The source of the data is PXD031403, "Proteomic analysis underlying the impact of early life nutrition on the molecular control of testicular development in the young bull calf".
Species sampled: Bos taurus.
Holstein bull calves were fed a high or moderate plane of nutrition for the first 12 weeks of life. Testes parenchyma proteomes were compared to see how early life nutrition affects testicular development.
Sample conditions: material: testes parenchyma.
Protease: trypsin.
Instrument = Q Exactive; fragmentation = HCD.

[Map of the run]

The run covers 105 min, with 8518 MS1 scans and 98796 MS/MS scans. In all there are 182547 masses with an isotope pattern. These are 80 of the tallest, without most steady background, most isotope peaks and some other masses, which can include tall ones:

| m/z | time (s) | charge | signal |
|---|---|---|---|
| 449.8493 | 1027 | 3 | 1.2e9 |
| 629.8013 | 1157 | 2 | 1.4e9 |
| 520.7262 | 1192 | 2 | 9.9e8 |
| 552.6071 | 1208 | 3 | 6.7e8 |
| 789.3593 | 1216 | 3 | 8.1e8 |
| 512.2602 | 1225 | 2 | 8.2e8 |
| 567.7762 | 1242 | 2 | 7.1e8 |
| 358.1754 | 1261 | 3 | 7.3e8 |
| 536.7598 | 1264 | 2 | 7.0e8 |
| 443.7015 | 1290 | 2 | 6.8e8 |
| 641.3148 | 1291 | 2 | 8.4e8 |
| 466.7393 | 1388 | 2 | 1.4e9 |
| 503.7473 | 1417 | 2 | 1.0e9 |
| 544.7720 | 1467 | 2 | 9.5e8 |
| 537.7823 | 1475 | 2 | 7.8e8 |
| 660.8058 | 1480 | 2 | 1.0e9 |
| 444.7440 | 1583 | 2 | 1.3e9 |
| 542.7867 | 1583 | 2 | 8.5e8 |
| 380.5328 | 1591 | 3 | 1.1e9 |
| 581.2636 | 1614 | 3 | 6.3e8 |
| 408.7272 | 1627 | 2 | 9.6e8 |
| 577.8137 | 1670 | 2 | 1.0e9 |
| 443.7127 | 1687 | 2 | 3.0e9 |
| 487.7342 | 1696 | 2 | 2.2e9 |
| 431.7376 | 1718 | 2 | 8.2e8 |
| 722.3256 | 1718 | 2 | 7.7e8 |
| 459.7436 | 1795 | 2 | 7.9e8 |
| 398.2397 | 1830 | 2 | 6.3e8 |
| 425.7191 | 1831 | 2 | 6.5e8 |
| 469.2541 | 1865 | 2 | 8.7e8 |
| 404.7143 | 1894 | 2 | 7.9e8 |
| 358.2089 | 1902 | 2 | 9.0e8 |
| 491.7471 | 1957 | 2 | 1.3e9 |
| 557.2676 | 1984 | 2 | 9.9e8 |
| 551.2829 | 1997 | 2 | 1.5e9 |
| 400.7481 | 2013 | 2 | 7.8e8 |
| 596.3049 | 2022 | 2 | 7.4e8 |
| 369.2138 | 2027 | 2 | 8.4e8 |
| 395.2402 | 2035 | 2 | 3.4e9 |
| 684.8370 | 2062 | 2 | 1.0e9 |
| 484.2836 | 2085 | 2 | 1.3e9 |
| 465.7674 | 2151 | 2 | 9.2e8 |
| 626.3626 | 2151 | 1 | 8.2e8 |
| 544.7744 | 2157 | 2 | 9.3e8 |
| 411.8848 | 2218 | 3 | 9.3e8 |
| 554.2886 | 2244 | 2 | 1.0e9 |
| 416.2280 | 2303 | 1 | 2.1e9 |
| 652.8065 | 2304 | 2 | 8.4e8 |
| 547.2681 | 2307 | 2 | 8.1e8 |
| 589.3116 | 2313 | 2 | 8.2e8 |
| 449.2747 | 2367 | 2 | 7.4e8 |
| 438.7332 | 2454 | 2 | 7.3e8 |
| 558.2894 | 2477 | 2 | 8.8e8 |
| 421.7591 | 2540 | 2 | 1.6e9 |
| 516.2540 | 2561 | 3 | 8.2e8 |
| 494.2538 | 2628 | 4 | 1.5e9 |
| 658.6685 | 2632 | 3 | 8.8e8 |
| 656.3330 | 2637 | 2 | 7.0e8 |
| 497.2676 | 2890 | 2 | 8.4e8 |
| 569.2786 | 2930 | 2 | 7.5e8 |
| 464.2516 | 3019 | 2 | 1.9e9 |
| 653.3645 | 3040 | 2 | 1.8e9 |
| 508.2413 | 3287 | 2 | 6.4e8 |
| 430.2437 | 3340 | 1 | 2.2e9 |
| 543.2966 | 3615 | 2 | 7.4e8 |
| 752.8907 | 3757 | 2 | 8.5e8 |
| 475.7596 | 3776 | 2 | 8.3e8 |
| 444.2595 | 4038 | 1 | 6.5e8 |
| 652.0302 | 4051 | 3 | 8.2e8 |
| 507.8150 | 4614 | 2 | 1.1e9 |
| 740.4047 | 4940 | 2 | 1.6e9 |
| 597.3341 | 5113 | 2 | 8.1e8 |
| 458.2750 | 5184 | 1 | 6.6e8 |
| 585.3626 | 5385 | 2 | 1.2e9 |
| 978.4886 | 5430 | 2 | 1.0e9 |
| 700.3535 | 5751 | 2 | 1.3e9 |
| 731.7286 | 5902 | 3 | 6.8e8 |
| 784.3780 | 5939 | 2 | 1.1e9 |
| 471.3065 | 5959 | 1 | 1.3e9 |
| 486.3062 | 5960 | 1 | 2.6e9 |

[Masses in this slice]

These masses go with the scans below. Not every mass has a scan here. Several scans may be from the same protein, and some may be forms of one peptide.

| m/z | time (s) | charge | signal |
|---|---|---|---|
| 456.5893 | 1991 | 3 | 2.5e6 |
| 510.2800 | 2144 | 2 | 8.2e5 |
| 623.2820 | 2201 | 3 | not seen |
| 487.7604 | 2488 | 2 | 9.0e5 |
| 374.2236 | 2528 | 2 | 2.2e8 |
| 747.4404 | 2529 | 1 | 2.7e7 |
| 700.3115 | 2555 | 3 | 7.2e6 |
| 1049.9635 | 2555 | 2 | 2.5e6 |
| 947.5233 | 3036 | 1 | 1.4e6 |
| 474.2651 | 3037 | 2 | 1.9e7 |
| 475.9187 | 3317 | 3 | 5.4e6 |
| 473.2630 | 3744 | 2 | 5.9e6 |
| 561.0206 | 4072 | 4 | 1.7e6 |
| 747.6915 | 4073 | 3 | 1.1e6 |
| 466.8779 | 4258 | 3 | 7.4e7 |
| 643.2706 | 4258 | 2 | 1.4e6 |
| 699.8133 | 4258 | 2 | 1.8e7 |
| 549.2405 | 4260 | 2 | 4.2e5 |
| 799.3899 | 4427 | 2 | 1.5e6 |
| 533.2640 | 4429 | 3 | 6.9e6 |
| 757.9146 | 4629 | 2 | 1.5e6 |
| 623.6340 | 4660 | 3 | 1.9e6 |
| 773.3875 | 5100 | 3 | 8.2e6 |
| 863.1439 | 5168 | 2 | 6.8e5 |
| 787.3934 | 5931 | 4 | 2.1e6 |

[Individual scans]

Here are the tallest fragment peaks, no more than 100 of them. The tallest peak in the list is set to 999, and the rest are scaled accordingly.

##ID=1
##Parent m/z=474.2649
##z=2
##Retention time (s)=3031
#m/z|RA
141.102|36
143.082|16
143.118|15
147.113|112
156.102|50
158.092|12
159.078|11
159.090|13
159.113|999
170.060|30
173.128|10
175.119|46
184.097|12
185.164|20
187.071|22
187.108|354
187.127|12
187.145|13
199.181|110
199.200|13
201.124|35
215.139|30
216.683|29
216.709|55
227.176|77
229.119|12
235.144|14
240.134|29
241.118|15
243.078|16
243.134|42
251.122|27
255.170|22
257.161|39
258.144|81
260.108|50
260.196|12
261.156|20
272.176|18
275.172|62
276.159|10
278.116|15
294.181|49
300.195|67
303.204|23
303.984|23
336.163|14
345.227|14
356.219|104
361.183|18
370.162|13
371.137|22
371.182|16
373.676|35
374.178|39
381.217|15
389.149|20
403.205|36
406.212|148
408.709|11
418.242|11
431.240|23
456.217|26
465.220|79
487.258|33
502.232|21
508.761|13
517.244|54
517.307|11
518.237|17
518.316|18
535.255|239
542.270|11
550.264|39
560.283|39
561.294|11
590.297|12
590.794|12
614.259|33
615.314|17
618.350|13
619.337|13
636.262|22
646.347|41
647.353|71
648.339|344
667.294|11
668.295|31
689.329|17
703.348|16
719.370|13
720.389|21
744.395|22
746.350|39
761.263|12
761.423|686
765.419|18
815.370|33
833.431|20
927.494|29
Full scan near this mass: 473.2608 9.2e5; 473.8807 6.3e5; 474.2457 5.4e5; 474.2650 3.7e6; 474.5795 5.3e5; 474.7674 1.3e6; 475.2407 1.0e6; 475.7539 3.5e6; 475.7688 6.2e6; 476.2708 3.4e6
Match: SVLLEMQK [0.99]
Protein: Phosphoserine aminotransferase (PSAT1, A0A3S5ZPF7)
Peaks accounted for: {"y1": 147.11, "a2": 159.11, "b2": 187.11, "int. LL-CO": 199.18, "int. LE-CO": 215.14, "int. LL": 227.18, "int. LE": 243.13, "y2-H2O": 257.16, "y2-NH3": 258.14, "int. MQ": 260.11, "y2": 275.17, "b3": 300.20, "int. LLE": 356.22, "int. EMQ-H2O": 371.14, "y6++": 381.22, "int. EMQ": 389.15, "y3": 406.21, "int. LLEM": 487.26, "int. LEMQ": 502.23, "y4-H2O": 517.24, "y4": 535.26, "y5": 648.34, "y6-NH3": 744.40, "y6": 761.42}

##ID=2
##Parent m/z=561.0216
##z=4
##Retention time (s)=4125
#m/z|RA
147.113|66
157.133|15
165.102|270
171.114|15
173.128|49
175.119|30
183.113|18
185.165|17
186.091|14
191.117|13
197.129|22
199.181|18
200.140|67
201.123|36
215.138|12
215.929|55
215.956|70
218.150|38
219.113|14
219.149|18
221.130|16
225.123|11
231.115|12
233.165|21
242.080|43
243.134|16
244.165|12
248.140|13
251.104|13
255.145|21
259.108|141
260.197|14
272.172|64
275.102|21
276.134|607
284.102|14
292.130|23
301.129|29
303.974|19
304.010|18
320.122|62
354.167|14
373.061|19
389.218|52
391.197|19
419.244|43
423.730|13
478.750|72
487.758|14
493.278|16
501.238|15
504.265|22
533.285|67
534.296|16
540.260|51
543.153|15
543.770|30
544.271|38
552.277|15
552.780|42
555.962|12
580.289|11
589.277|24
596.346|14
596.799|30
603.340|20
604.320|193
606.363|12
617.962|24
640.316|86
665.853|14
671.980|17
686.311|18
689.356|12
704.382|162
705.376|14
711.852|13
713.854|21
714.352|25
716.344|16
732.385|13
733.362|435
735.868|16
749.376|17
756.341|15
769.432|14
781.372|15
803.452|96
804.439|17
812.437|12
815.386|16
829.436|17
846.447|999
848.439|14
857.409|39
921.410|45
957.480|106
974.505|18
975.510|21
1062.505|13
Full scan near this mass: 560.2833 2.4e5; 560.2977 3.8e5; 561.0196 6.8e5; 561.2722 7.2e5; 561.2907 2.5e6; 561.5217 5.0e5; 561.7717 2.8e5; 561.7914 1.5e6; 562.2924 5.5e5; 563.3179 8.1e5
Match: NLYHSEAFSINFRDAEEAK [0.90]
Protein: Alpha-1-antiproteinase (SERPINA1, P34955)
Peaks accounted for: {"y1": 147.11, "a2": 200.14, "y2-NH3": 201.12, "y2": 218.15, "b3": 391.20, "y9++": 540.26, "b15+++": 589.28, "y10++": 596.80, "y11++": 640.32, "y17+++": 671.98, "y12++": 713.85, "y12++ 13C": 714.35, "y13++": 749.38, "b13-H2O++": 781.37, "y15++": 857.41}
Probable co-eluting peptide: FQIEANFPR, charge 2, m/z 561.29; its peaks: y1 175.12, y2 272.17, b2 276.13, b3 389.22, y4 533.29, y5 604.32, y6 733.36, y7 846.45, y8 974.51

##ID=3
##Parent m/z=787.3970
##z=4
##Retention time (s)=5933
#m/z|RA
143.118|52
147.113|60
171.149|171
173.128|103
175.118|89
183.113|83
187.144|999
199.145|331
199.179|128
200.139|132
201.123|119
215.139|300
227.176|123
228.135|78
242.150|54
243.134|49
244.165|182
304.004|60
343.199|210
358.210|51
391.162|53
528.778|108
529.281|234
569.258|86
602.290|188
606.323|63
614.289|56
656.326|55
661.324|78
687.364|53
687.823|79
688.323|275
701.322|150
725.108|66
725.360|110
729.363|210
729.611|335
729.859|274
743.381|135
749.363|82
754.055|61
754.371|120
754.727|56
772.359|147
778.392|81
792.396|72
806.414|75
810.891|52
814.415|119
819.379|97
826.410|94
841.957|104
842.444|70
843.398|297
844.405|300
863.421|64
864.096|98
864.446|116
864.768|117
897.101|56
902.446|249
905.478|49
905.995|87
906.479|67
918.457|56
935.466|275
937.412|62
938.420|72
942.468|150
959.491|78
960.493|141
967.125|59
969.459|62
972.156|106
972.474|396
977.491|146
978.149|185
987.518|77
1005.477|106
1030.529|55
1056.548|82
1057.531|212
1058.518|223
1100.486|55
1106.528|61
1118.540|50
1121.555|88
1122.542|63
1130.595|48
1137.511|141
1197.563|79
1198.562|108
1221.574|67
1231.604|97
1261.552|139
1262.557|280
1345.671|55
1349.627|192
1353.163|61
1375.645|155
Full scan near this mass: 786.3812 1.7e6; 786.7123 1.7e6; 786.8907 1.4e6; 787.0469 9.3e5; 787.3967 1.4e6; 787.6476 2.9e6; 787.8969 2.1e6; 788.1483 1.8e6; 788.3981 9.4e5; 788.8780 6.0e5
Match: TIQVDNTDAEGRLILADALC(cam)YAHTFNPK [0.99]
Protein: Cytosol aminopeptidase (LAP3, P00727)
Peaks accounted for: {"y1": 147.11, "a2": 187.14, "b2": 215.14, "y2": 244.17, "b3": 343.20, "y3": 358.21, "y9++": 569.26, "y5": 606.32, "y11++": 661.32, "y18+++": 687.36, "y6-H2O": 725.36, "y6": 743.38, "y20+++": 754.06, "b7-H2O": 754.37, "y21+++": 792.40, "y14++": 810.89, "y7": 814.42, "y23+++": 864.10, "y24+++": 902.45, "y25+++": 935.47, "y8-H2O": 959.49, "y8": 977.49, "y26+++": 978.15, "y18++": 1030.53, "y20-H2O++": 1121.56, "y20++": 1130.60, "y9": 1137.51, "y24++": 1353.16}

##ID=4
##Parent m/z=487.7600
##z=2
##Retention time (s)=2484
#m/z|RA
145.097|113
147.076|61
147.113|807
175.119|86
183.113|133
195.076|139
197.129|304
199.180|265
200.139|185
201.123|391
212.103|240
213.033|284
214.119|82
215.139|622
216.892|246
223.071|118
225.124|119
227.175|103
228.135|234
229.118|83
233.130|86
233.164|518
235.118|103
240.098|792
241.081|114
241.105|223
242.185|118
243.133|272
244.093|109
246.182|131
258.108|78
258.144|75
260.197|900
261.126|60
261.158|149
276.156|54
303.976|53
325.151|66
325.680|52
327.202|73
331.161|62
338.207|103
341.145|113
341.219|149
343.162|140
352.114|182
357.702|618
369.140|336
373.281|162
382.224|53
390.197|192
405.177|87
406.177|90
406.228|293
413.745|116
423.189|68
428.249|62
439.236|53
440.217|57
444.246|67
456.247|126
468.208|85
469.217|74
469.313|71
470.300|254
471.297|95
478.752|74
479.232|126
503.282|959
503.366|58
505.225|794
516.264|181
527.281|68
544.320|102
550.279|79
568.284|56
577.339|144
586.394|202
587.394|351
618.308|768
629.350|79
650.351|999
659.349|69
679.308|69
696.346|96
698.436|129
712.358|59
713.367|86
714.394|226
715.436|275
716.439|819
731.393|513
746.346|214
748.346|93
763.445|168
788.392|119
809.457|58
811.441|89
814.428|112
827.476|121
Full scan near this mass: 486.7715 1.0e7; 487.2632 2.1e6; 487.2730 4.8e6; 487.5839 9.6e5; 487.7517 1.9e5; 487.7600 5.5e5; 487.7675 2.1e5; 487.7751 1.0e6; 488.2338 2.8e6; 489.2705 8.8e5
Match: YPHMLSVK [0.95]
Protein: U6 snRNA-associated Sm-like protein LSm2 (LSM2, A6QQV3)
Peaks accounted for: {"y1": 147.11, "y4-NH3++": 215.14, "a2": 233.13, "y2": 246.18, "b2": 261.13, "y6++": 357.70, "y7++": 406.23, "precursor-H2O++": 478.75, "y5": 577.34, "y6": 714.39, "y7": 811.44}
Probable co-eluting peptide: ELLIDNEK, charge 2, m/z 487.26; its peaks: b2 243.13, y2 276.16, y3 390.20, y4 505.23, y5 618.31, y6 731.39

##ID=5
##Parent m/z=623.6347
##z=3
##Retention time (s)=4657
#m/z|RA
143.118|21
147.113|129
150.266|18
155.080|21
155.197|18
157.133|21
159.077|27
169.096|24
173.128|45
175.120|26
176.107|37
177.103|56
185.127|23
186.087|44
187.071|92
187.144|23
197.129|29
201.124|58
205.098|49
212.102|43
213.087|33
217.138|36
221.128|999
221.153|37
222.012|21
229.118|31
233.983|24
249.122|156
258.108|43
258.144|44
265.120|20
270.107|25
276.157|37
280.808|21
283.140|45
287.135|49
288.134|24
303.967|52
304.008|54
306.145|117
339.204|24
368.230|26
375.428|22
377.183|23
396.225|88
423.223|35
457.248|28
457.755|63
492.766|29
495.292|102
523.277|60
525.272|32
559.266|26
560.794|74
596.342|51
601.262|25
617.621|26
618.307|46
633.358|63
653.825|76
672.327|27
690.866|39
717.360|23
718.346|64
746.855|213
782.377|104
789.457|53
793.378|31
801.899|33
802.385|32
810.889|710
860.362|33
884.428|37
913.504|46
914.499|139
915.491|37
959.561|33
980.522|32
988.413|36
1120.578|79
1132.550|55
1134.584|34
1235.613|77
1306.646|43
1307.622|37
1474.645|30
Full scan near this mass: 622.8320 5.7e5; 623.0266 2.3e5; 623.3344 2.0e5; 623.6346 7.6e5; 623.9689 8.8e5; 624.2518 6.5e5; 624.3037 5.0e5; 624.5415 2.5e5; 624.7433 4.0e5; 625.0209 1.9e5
Match: unknown

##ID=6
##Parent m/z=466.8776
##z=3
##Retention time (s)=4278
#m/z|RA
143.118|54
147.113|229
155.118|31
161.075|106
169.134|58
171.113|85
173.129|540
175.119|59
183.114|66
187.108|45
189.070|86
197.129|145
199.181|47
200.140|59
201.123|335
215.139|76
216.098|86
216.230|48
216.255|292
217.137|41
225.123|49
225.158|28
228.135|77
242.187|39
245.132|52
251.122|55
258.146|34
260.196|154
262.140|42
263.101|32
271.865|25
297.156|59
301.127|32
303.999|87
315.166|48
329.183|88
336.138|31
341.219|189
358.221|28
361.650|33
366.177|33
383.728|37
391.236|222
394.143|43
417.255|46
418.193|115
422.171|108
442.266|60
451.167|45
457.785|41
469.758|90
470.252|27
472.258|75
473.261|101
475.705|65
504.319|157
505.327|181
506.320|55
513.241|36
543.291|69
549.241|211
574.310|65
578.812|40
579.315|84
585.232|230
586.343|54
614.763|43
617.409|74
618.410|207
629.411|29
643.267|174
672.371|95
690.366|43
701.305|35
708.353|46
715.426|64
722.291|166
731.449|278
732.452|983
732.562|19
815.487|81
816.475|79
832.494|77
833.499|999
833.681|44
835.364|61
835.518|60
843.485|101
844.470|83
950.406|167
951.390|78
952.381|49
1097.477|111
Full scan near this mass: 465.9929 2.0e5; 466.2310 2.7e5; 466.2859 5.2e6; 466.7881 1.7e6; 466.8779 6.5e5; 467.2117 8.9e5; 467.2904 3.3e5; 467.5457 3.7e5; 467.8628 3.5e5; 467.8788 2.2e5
Match: LGMFDLHYC(cam)DK [0.99]
Protein: Alpha-1-antiproteinase (SERPINA1, P34955)
Peaks accounted for: {"a2": 143.12, "y1": 147.11, "b2": 171.11, "y2": 262.14, "y5++": 361.65, "y6++": 418.19, "y3": 422.17, "y7++": 475.71, "y8++": 549.24, "y4": 585.23, "y9++": 614.76, "y10++": 643.27, "y5": 722.29, "y6": 835.36, "y7": 950.41, "y8": 1097.48}

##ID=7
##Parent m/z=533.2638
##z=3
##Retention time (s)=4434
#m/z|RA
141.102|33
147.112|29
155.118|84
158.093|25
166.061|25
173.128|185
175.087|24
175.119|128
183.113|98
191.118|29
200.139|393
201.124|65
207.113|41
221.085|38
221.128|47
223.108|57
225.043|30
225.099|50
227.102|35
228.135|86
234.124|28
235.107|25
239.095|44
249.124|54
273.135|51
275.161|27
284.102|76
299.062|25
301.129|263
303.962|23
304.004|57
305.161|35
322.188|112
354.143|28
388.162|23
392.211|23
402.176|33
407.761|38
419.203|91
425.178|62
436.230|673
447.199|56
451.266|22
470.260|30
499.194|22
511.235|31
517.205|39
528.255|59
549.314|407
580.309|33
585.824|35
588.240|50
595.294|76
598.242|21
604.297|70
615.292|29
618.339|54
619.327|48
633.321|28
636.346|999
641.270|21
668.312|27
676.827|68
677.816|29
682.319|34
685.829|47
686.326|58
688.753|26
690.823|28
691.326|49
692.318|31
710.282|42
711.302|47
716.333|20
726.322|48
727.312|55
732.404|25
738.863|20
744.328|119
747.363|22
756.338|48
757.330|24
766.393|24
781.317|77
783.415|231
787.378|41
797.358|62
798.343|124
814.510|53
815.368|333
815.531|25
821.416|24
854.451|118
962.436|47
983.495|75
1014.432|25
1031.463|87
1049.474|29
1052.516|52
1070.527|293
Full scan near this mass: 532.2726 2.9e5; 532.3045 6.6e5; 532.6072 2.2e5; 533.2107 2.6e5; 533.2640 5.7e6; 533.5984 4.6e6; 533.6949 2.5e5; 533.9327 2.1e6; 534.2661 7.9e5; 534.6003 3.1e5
Match: NLYHSEAFSINFR [0.99]
Protein: Alpha-1-antiproteinase (SERPINA1, P34955)
Peaks accounted for: {"y1-NH3": 158.09, "int. SI-CO": 173.13, "y1": 175.12, "int. SI-H2O": 183.11, "a2": 200.14, "int. SI": 201.12, "int. FS-CO": 207.11, "int. HS": 225.10, "b2": 228.14, "int. FS": 235.11, "int. YH-CO": 273.14, "y4++": 275.16, "int. YH": 301.13, "y2-NH3": 305.16, "y2": 322.19, "int. HSE": 354.14, "int. YHS": 388.16, "y6++": 392.21, "y3-NH3": 419.20, "int. HSEA": 425.18, "y3": 436.23, "b4-NH3": 511.24, "int. YHSE": 517.21, "b4": 528.26, "y4": 549.31, "y10-H2O++": 595.29, "y10++": 604.30, "b5": 615.29, "y5-H2O": 618.34, "y5": 636.35, "y11-H2O++": 676.83, "y11++": 685.83, "y11++ 13C": 686.33, "a6": 716.33, "b6-H2O": 726.32, "b6-NH3": 727.31, "b6": 744.33, "y6-NH3": 766.39, "y6": 783.42, "a7": 787.38, "b7-H2O": 797.36, "b7-NH3": 798.34, "b7": 815.37, "y7": 854.45, "b8": 962.44, "y8": 983.50, "b9-H2O": 1031.46, "b9": 1049.47, "y9-H2O": 1052.52, "y9": 1070.53}

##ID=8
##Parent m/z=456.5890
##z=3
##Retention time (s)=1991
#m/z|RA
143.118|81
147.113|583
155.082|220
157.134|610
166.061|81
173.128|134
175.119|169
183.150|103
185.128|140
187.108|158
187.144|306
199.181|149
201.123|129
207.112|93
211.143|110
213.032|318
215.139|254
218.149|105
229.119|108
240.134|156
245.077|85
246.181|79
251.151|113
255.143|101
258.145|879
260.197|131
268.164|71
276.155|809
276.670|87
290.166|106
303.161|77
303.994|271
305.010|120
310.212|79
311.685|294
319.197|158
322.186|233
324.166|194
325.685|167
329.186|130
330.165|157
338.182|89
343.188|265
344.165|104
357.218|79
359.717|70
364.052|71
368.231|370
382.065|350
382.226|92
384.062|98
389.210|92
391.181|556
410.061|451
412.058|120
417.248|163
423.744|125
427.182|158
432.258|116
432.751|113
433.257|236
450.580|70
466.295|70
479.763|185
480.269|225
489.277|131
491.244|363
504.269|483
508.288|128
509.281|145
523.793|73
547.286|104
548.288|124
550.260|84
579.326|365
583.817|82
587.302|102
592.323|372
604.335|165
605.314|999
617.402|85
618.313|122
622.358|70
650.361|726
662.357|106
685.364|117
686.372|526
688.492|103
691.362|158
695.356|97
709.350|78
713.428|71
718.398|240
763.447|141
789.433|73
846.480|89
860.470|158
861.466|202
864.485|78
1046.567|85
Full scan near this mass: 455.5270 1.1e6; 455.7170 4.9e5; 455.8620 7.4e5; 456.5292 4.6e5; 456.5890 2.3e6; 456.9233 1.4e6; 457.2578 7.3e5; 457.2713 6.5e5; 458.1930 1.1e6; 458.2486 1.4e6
Match: ALHK(cm)AALTIDEK [0.75]
Protein: Alpha-1-antiproteinase (SERPINA1, P34955), if the peptide is right
Peaks accounted for: {"y1": 147.11, "a2": 157.13, "b2": 185.13, "int. LT-CO": 187.14, "int. ID-CO": 201.12, "int. LT": 215.14, "int. ID": 229.12, "int. DE": 245.08, "int. LH": 251.15, "y2-H2O": 258.15, "y2": 276.16, "b5++": 290.17, "y5++": 303.16, "b3": 322.19, "int. HK(cm)": 324.17, "b6++": 325.69, "int. TID": 330.17, "b7++": 382.23, "y3": 391.18, "b8-H2O++": 423.74, "b8++": 432.75, "precursor-H2O+++": 450.58, "y4": 504.27, "b4": 508.29, "y9++": 523.79, "b5": 579.33, "y10-NH3++": 583.82, "y5-H2O": 587.30, "y10++": 592.32, "y5": 605.31, "b6": 650.36, "y6": 718.40, "b7": 763.45, "y7": 789.43, "b8-H2O": 846.48, "y8": 860.47, "b8": 864.49, "y9": 1046.57}

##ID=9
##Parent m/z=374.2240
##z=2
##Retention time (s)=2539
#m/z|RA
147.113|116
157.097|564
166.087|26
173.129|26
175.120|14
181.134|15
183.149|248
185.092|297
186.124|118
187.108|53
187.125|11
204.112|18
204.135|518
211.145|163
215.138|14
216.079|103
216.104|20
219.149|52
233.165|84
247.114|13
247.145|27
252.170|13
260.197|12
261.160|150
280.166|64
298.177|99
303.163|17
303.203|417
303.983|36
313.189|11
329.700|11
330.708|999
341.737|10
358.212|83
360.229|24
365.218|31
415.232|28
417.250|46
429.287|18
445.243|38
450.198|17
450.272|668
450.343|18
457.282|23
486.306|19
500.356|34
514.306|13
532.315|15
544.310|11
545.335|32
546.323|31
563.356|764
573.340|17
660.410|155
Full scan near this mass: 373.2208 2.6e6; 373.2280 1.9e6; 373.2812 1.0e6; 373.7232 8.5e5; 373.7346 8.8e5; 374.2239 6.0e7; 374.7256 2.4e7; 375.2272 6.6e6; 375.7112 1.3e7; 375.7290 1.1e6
Match: SPLFVGK [0.99]
Protein: Alpha-1-antiproteinase (SERPINA1, P34955)
Peaks accounted for: {"y1": 147.11, "a2": 157.10, "int. PL-CO": 183.15, "b2": 185.09, "y2-H2O": 186.12, "y2-NH3": 187.11, "y2": 204.14, "int. PL": 211.15, "int. FV-CO": 219.15, "int. LF-CO": 233.17, "int. FV": 247.15, "int. LF": 261.16, "b3-H2O": 280.17, "b3": 298.18, "y3": 303.20, "y6++": 330.71, "int. PLF": 358.21, "int. LFV": 360.23, "precursor-H2O++": 365.22, "a4": 417.25, "b4": 445.24, "y4": 450.27, "int. PLFV": 457.28, "int. PLFVG": 514.31, "b5": 544.31, "y5": 563.36, "y6": 660.41}

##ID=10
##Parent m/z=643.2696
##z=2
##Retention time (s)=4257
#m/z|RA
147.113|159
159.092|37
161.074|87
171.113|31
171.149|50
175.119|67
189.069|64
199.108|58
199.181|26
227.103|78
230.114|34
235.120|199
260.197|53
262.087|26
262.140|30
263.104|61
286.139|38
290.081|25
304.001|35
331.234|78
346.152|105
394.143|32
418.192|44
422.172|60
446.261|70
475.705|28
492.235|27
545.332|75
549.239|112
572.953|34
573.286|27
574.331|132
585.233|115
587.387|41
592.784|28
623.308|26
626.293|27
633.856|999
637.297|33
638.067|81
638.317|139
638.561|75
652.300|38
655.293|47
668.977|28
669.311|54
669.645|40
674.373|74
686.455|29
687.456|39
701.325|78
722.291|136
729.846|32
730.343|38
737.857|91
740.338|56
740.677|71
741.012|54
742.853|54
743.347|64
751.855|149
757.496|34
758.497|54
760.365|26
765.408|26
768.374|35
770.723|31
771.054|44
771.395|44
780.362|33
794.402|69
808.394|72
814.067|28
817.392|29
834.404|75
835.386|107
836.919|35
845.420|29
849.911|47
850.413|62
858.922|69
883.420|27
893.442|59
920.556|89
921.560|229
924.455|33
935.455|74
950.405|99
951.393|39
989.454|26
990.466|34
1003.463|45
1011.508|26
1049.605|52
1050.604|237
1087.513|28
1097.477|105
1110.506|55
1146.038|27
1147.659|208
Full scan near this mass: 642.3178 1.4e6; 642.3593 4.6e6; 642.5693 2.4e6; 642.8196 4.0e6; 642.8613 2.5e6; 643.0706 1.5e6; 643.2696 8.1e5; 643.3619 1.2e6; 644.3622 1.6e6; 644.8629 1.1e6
Relative to scan 6, this peptide measures about 113.09 Da lighter. The two peak together, so the shorter may have broken off the longer in the ion source. Recurring here: scan 6's y3, y4, y5, y6++, y7, y7++, y8 and y8++.
Match: GMFDLHYC(cam)DK [0.99]
Protein: Alpha-1-antiproteinase (SERPINA1, P34955)
Peaks accounted for: {"y1": 147.11, "a2": 161.07, "b2": 189.07, "y2": 262.14, "y6++": 418.19, "y3": 422.17, "y7++": 475.71, "y8++": 549.24, "y4": 585.23, "y5": 722.29, "y7": 950.41, "y8": 1097.48}

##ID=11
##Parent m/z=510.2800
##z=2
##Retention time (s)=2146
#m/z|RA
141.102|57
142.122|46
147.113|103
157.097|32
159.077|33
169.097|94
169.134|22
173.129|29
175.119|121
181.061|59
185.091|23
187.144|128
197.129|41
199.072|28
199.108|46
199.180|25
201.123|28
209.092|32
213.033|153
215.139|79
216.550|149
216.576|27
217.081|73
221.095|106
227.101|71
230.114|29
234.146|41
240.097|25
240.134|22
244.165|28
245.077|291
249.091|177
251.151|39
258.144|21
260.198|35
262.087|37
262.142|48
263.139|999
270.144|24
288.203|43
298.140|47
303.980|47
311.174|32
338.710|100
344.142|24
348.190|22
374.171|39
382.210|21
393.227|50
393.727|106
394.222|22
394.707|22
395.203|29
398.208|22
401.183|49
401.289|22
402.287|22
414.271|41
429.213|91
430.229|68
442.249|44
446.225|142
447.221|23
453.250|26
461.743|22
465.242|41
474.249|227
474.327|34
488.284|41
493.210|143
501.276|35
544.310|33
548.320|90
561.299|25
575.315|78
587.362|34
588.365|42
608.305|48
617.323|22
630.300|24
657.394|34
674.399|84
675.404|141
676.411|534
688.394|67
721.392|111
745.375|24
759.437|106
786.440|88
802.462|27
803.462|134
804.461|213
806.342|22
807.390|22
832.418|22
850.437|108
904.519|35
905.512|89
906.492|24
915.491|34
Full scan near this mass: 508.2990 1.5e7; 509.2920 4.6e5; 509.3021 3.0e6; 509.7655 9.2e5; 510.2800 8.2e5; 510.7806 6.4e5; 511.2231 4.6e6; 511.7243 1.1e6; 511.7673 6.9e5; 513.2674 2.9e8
Match: DEVPYLRK [0.75]
Protein: Cytosol aminopeptidase (LAP3, P00727), if the peptide is right
Peaks accounted for: {"y1": 147.11, "a2": 217.08, "b2": 245.08, "y5++": 338.71, "b3": 344.14, "precursor-H2O++": 501.28, "y5": 676.41, "y7": 904.52}
Probable co-eluting peptide: APEIM(ox)LNSK, charge 2, m/z 509.77; its peaks: b2 169.10, y2 234.15, b3 298.14, y5 608.31, y6 721.39, y7 850.44

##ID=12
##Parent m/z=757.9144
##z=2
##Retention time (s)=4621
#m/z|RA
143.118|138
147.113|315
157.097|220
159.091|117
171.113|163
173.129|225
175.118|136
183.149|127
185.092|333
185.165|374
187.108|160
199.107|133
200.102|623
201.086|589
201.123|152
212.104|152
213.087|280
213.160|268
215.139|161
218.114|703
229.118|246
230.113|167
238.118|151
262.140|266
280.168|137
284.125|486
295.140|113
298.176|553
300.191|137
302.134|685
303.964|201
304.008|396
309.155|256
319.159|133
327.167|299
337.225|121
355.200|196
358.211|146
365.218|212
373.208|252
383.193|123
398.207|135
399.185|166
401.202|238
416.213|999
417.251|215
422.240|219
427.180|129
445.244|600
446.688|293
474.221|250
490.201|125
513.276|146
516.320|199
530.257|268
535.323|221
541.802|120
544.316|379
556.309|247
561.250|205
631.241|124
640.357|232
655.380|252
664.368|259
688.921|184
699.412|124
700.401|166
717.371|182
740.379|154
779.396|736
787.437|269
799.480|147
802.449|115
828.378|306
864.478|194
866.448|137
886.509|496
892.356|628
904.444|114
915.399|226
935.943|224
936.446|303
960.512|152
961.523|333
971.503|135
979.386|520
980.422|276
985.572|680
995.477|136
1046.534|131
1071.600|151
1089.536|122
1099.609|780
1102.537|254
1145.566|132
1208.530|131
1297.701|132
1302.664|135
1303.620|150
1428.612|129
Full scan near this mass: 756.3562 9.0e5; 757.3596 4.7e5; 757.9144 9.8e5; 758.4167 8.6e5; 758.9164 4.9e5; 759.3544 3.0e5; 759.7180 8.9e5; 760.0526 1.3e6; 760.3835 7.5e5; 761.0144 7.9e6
Against scan 9, this peptide measures about 767.38 Da heavier. Recurring here: scan 9's b2, b3, b4 and b5. Shifted by that mass: that scan's y2 to 971.50 (y9 here).
Match: SPLFVGK(cm)VVNPTQA [0.75]
Protein: Alpha-1-antiproteinase (SERPINA1, P34955), if the peptide is right
Peaks accounted for: {"a2": 157.10, "b2": 185.09, "y2-H2O": 200.10, "y2-NH3": 201.09, "y2": 218.11, "b3-H2O": 280.17, "b3": 298.18, "y3-NH3": 302.13, "int. PTQ-H2O": 309.16, "y3": 319.16, "int. PTQ": 327.17, "int. PLF": 358.21, "y4-H2O": 398.21, "y4-NH3": 399.19, "y4": 416.21, "a4": 417.25, "b4": 445.24, "a5": 516.32, "y5": 530.26, "b10-NH3++": 541.80, "b5": 544.32, "b12-H2O++": 640.36, "int. PLFVGK(cm)": 700.40, "b7": 787.44, "b8": 886.51, "y9": 971.50, "b9": 985.57, "b10": 1099.61, "b12": 1297.70}

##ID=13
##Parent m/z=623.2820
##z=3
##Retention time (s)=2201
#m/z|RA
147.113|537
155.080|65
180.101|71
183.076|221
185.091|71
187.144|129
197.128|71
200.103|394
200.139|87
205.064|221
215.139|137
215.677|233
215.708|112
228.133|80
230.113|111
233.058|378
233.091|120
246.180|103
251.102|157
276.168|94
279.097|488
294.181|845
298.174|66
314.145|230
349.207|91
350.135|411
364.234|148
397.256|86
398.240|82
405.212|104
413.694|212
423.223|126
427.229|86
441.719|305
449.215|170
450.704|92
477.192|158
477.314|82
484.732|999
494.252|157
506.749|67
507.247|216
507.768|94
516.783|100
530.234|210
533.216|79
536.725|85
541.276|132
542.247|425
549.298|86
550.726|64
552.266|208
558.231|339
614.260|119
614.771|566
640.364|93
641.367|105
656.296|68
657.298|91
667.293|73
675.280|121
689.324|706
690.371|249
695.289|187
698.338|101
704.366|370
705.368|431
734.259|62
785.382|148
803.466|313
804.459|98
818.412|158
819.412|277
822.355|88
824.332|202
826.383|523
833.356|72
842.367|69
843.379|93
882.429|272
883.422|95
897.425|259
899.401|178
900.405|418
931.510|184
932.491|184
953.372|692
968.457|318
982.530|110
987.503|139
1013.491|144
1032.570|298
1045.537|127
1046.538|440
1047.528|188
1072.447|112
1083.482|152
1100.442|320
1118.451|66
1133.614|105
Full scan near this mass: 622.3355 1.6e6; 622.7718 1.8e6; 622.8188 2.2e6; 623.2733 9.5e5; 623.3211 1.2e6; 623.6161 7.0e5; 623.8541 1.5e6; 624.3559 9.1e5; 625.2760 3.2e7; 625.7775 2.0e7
Match: not identified

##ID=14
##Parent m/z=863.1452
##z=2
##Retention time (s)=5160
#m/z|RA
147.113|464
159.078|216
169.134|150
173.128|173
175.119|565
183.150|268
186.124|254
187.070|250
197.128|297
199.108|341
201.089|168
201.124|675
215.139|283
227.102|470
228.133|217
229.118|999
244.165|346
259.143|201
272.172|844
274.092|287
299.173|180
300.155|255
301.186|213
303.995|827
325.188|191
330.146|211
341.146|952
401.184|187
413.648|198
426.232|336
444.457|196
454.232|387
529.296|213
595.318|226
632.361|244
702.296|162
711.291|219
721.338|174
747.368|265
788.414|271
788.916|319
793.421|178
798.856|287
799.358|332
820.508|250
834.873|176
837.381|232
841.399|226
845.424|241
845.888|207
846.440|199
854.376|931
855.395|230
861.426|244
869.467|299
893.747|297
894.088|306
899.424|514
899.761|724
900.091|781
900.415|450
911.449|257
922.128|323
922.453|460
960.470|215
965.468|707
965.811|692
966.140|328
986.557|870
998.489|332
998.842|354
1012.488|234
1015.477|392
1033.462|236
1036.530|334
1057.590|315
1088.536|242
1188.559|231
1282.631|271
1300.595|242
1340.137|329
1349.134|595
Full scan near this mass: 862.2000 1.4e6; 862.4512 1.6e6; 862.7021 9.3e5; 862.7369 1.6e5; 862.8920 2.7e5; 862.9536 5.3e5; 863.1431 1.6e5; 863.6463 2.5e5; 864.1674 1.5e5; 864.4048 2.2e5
Match: no confident match

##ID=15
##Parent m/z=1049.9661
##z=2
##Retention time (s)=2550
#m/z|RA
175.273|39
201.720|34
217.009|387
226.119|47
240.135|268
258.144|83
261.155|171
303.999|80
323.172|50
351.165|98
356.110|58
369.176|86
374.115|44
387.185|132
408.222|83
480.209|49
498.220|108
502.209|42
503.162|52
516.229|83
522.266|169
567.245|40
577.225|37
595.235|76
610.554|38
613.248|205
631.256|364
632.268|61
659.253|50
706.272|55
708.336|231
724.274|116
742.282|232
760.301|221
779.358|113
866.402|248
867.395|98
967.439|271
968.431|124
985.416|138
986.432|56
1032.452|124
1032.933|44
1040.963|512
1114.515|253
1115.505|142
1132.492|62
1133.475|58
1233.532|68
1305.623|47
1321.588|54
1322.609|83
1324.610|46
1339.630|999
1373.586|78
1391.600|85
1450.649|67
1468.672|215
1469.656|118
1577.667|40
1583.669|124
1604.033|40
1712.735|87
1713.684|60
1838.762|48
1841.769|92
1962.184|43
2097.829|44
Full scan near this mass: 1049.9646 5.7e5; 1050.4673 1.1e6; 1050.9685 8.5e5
Match: EKEEDEPQFTSAGENFNK [0.99]
Protein: Cytosol aminopeptidase (LAP3, P00727)
Peaks accounted for: {"int. PQ": 226.12, "b2-H2O": 240.14, "b2": 258.14, "y2": 261.16, "b3-H2O": 369.18, "b3": 387.19, "y3": 408.22, "b4-H2O": 498.22, "int. EEDE": 503.16, "b4": 516.23, "y4": 522.27, "b5-H2O": 613.25, "b5": 631.26, "y6": 708.34, "b6-H2O": 742.28, "b6": 760.30, "y7": 779.36, "y8": 866.40, "y9": 967.44, "b8": 985.42, "precursor-H2O++": 1040.96, "y10": 1114.52, "b9": 1132.49, "b10": 1233.53, "y12-NH3": 1322.61, "y12": 1339.63, "b12-H2O": 1373.59, "b12": 1391.60, "y13-H2O": 1450.65, "y13": 1468.67, "b14": 1577.67, "y14": 1583.67, "y15": 1712.74, "b16": 1838.76, "y16": 1841.77}

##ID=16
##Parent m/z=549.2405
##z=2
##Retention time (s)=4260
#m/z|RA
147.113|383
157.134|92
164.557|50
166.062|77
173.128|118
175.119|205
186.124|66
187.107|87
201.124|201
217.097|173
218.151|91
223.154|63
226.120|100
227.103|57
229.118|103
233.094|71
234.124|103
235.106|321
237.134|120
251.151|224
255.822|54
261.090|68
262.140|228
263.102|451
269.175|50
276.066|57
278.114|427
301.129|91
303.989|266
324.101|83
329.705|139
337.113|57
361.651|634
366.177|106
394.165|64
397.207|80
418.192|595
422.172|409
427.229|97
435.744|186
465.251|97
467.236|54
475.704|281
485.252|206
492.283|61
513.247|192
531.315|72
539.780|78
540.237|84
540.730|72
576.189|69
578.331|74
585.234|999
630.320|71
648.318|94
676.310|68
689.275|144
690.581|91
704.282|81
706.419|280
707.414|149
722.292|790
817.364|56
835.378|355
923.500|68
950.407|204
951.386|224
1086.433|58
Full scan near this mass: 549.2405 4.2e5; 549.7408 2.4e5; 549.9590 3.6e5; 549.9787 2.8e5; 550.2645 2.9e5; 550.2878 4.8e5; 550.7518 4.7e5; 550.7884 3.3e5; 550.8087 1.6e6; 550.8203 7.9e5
Compared with scan 10, this peptide measures about 188.06 Da lighter. Shared peaks include scan 10's y1, y2, y3, y4, y5, y6++, y7 and y7++.
Match: FDLHYC(cam)DK [0.99]
Protein: Alpha-1-antiproteinase (SERPINA1, P34955)
Peaks accounted for: {"y1": 147.11, "int. DL-CO": 201.12, "int. LH-CO": 223.15, "int. DL": 229.12, "a2": 235.11, "int. LH": 251.15, "y2": 262.14, "b2": 263.10, "int. C(cam)D": 276.07, "int. HY": 301.13, "int. YC(cam)": 324.10, "y5++": 361.65, "int. DLH": 366.18, "y6++": 418.19, "y3": 422.17, "y7++": 475.70, "a4": 485.25, "b4": 513.25, "precursor-H2O++": 540.24, "precursor-NH3++": 540.73, "int. HYC(cam)D": 576.19, "y4": 585.23, "a5": 648.32, "b5": 676.31, "y5-H2O": 704.28, "y5": 722.29, "y6-H2O": 817.36, "y6": 835.38, "y7": 950.41}

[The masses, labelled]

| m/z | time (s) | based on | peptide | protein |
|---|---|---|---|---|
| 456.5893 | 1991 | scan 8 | ALHK(cm)AALTIDEK (uncertain) | SERPINA1, if the peptide is right |
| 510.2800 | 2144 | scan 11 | DEVPYLRK (uncertain) | LAP3, if the peptide is right |
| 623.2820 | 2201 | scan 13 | unknown | - |
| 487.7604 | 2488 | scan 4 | YPHMLSVK | LSM2 |
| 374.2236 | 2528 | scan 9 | SPLFVGK | SERPINA1 |
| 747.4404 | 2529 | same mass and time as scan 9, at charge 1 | SPLFVGK | SERPINA1 |
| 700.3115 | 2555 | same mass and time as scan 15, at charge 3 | EKEEDEPQFTSAGENFNK | LAP3 |
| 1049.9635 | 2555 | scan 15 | EKEEDEPQFTSAGENFNK | LAP3 |
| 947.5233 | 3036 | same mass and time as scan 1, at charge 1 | SVLLEMQK | PSAT1 |
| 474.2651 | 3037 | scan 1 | SVLLEMQK | PSAT1 |
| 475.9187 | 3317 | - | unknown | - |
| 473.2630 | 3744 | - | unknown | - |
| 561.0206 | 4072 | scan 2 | NLYHSEAFSINFRDAEEAK | SERPINA1 |
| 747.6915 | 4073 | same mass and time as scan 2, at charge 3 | NLYHSEAFSINFRDAEEAK | SERPINA1 |
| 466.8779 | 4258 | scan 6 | LGMFDLHYC(cam)DK | SERPINA1 |
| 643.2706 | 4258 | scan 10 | GMFDLHYC(cam)DK | SERPINA1 |
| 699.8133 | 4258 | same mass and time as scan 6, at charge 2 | LGMFDLHYC(cam)DK | SERPINA1 |
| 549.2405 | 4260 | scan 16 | FDLHYC(cam)DK | SERPINA1 |
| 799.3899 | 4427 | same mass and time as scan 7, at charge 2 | NLYHSEAFSINFR | SERPINA1 |
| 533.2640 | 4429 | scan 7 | NLYHSEAFSINFR | SERPINA1 |
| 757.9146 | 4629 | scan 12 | SPLFVGK(cm)VVNPTQA (uncertain) | SERPINA1, if the peptide is right |
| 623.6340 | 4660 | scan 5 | unknown | - |
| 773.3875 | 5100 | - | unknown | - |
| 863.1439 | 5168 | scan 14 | unknown | - |
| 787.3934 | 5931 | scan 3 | TIQVDNTDAEGRLILADALC(cam)YAHTFNPK | LAP3 |

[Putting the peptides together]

- Scans 2, 6, 7, 9, 10 and 16: 6 peptides of Alpha-1-antiproteinase (SERPINA1, P34955). These scans cover residues 158-176, 246-256 and 403-409 of its 416 residues. Scans 8 and 12 may belong here too.
- Scans 3 and 15: 2 peptides of Cytosol aminopeptidase (LAP3, P00727). These scans cover residues 44-61 and 357-384 of its 519 residues. Scan 11 may belong here too.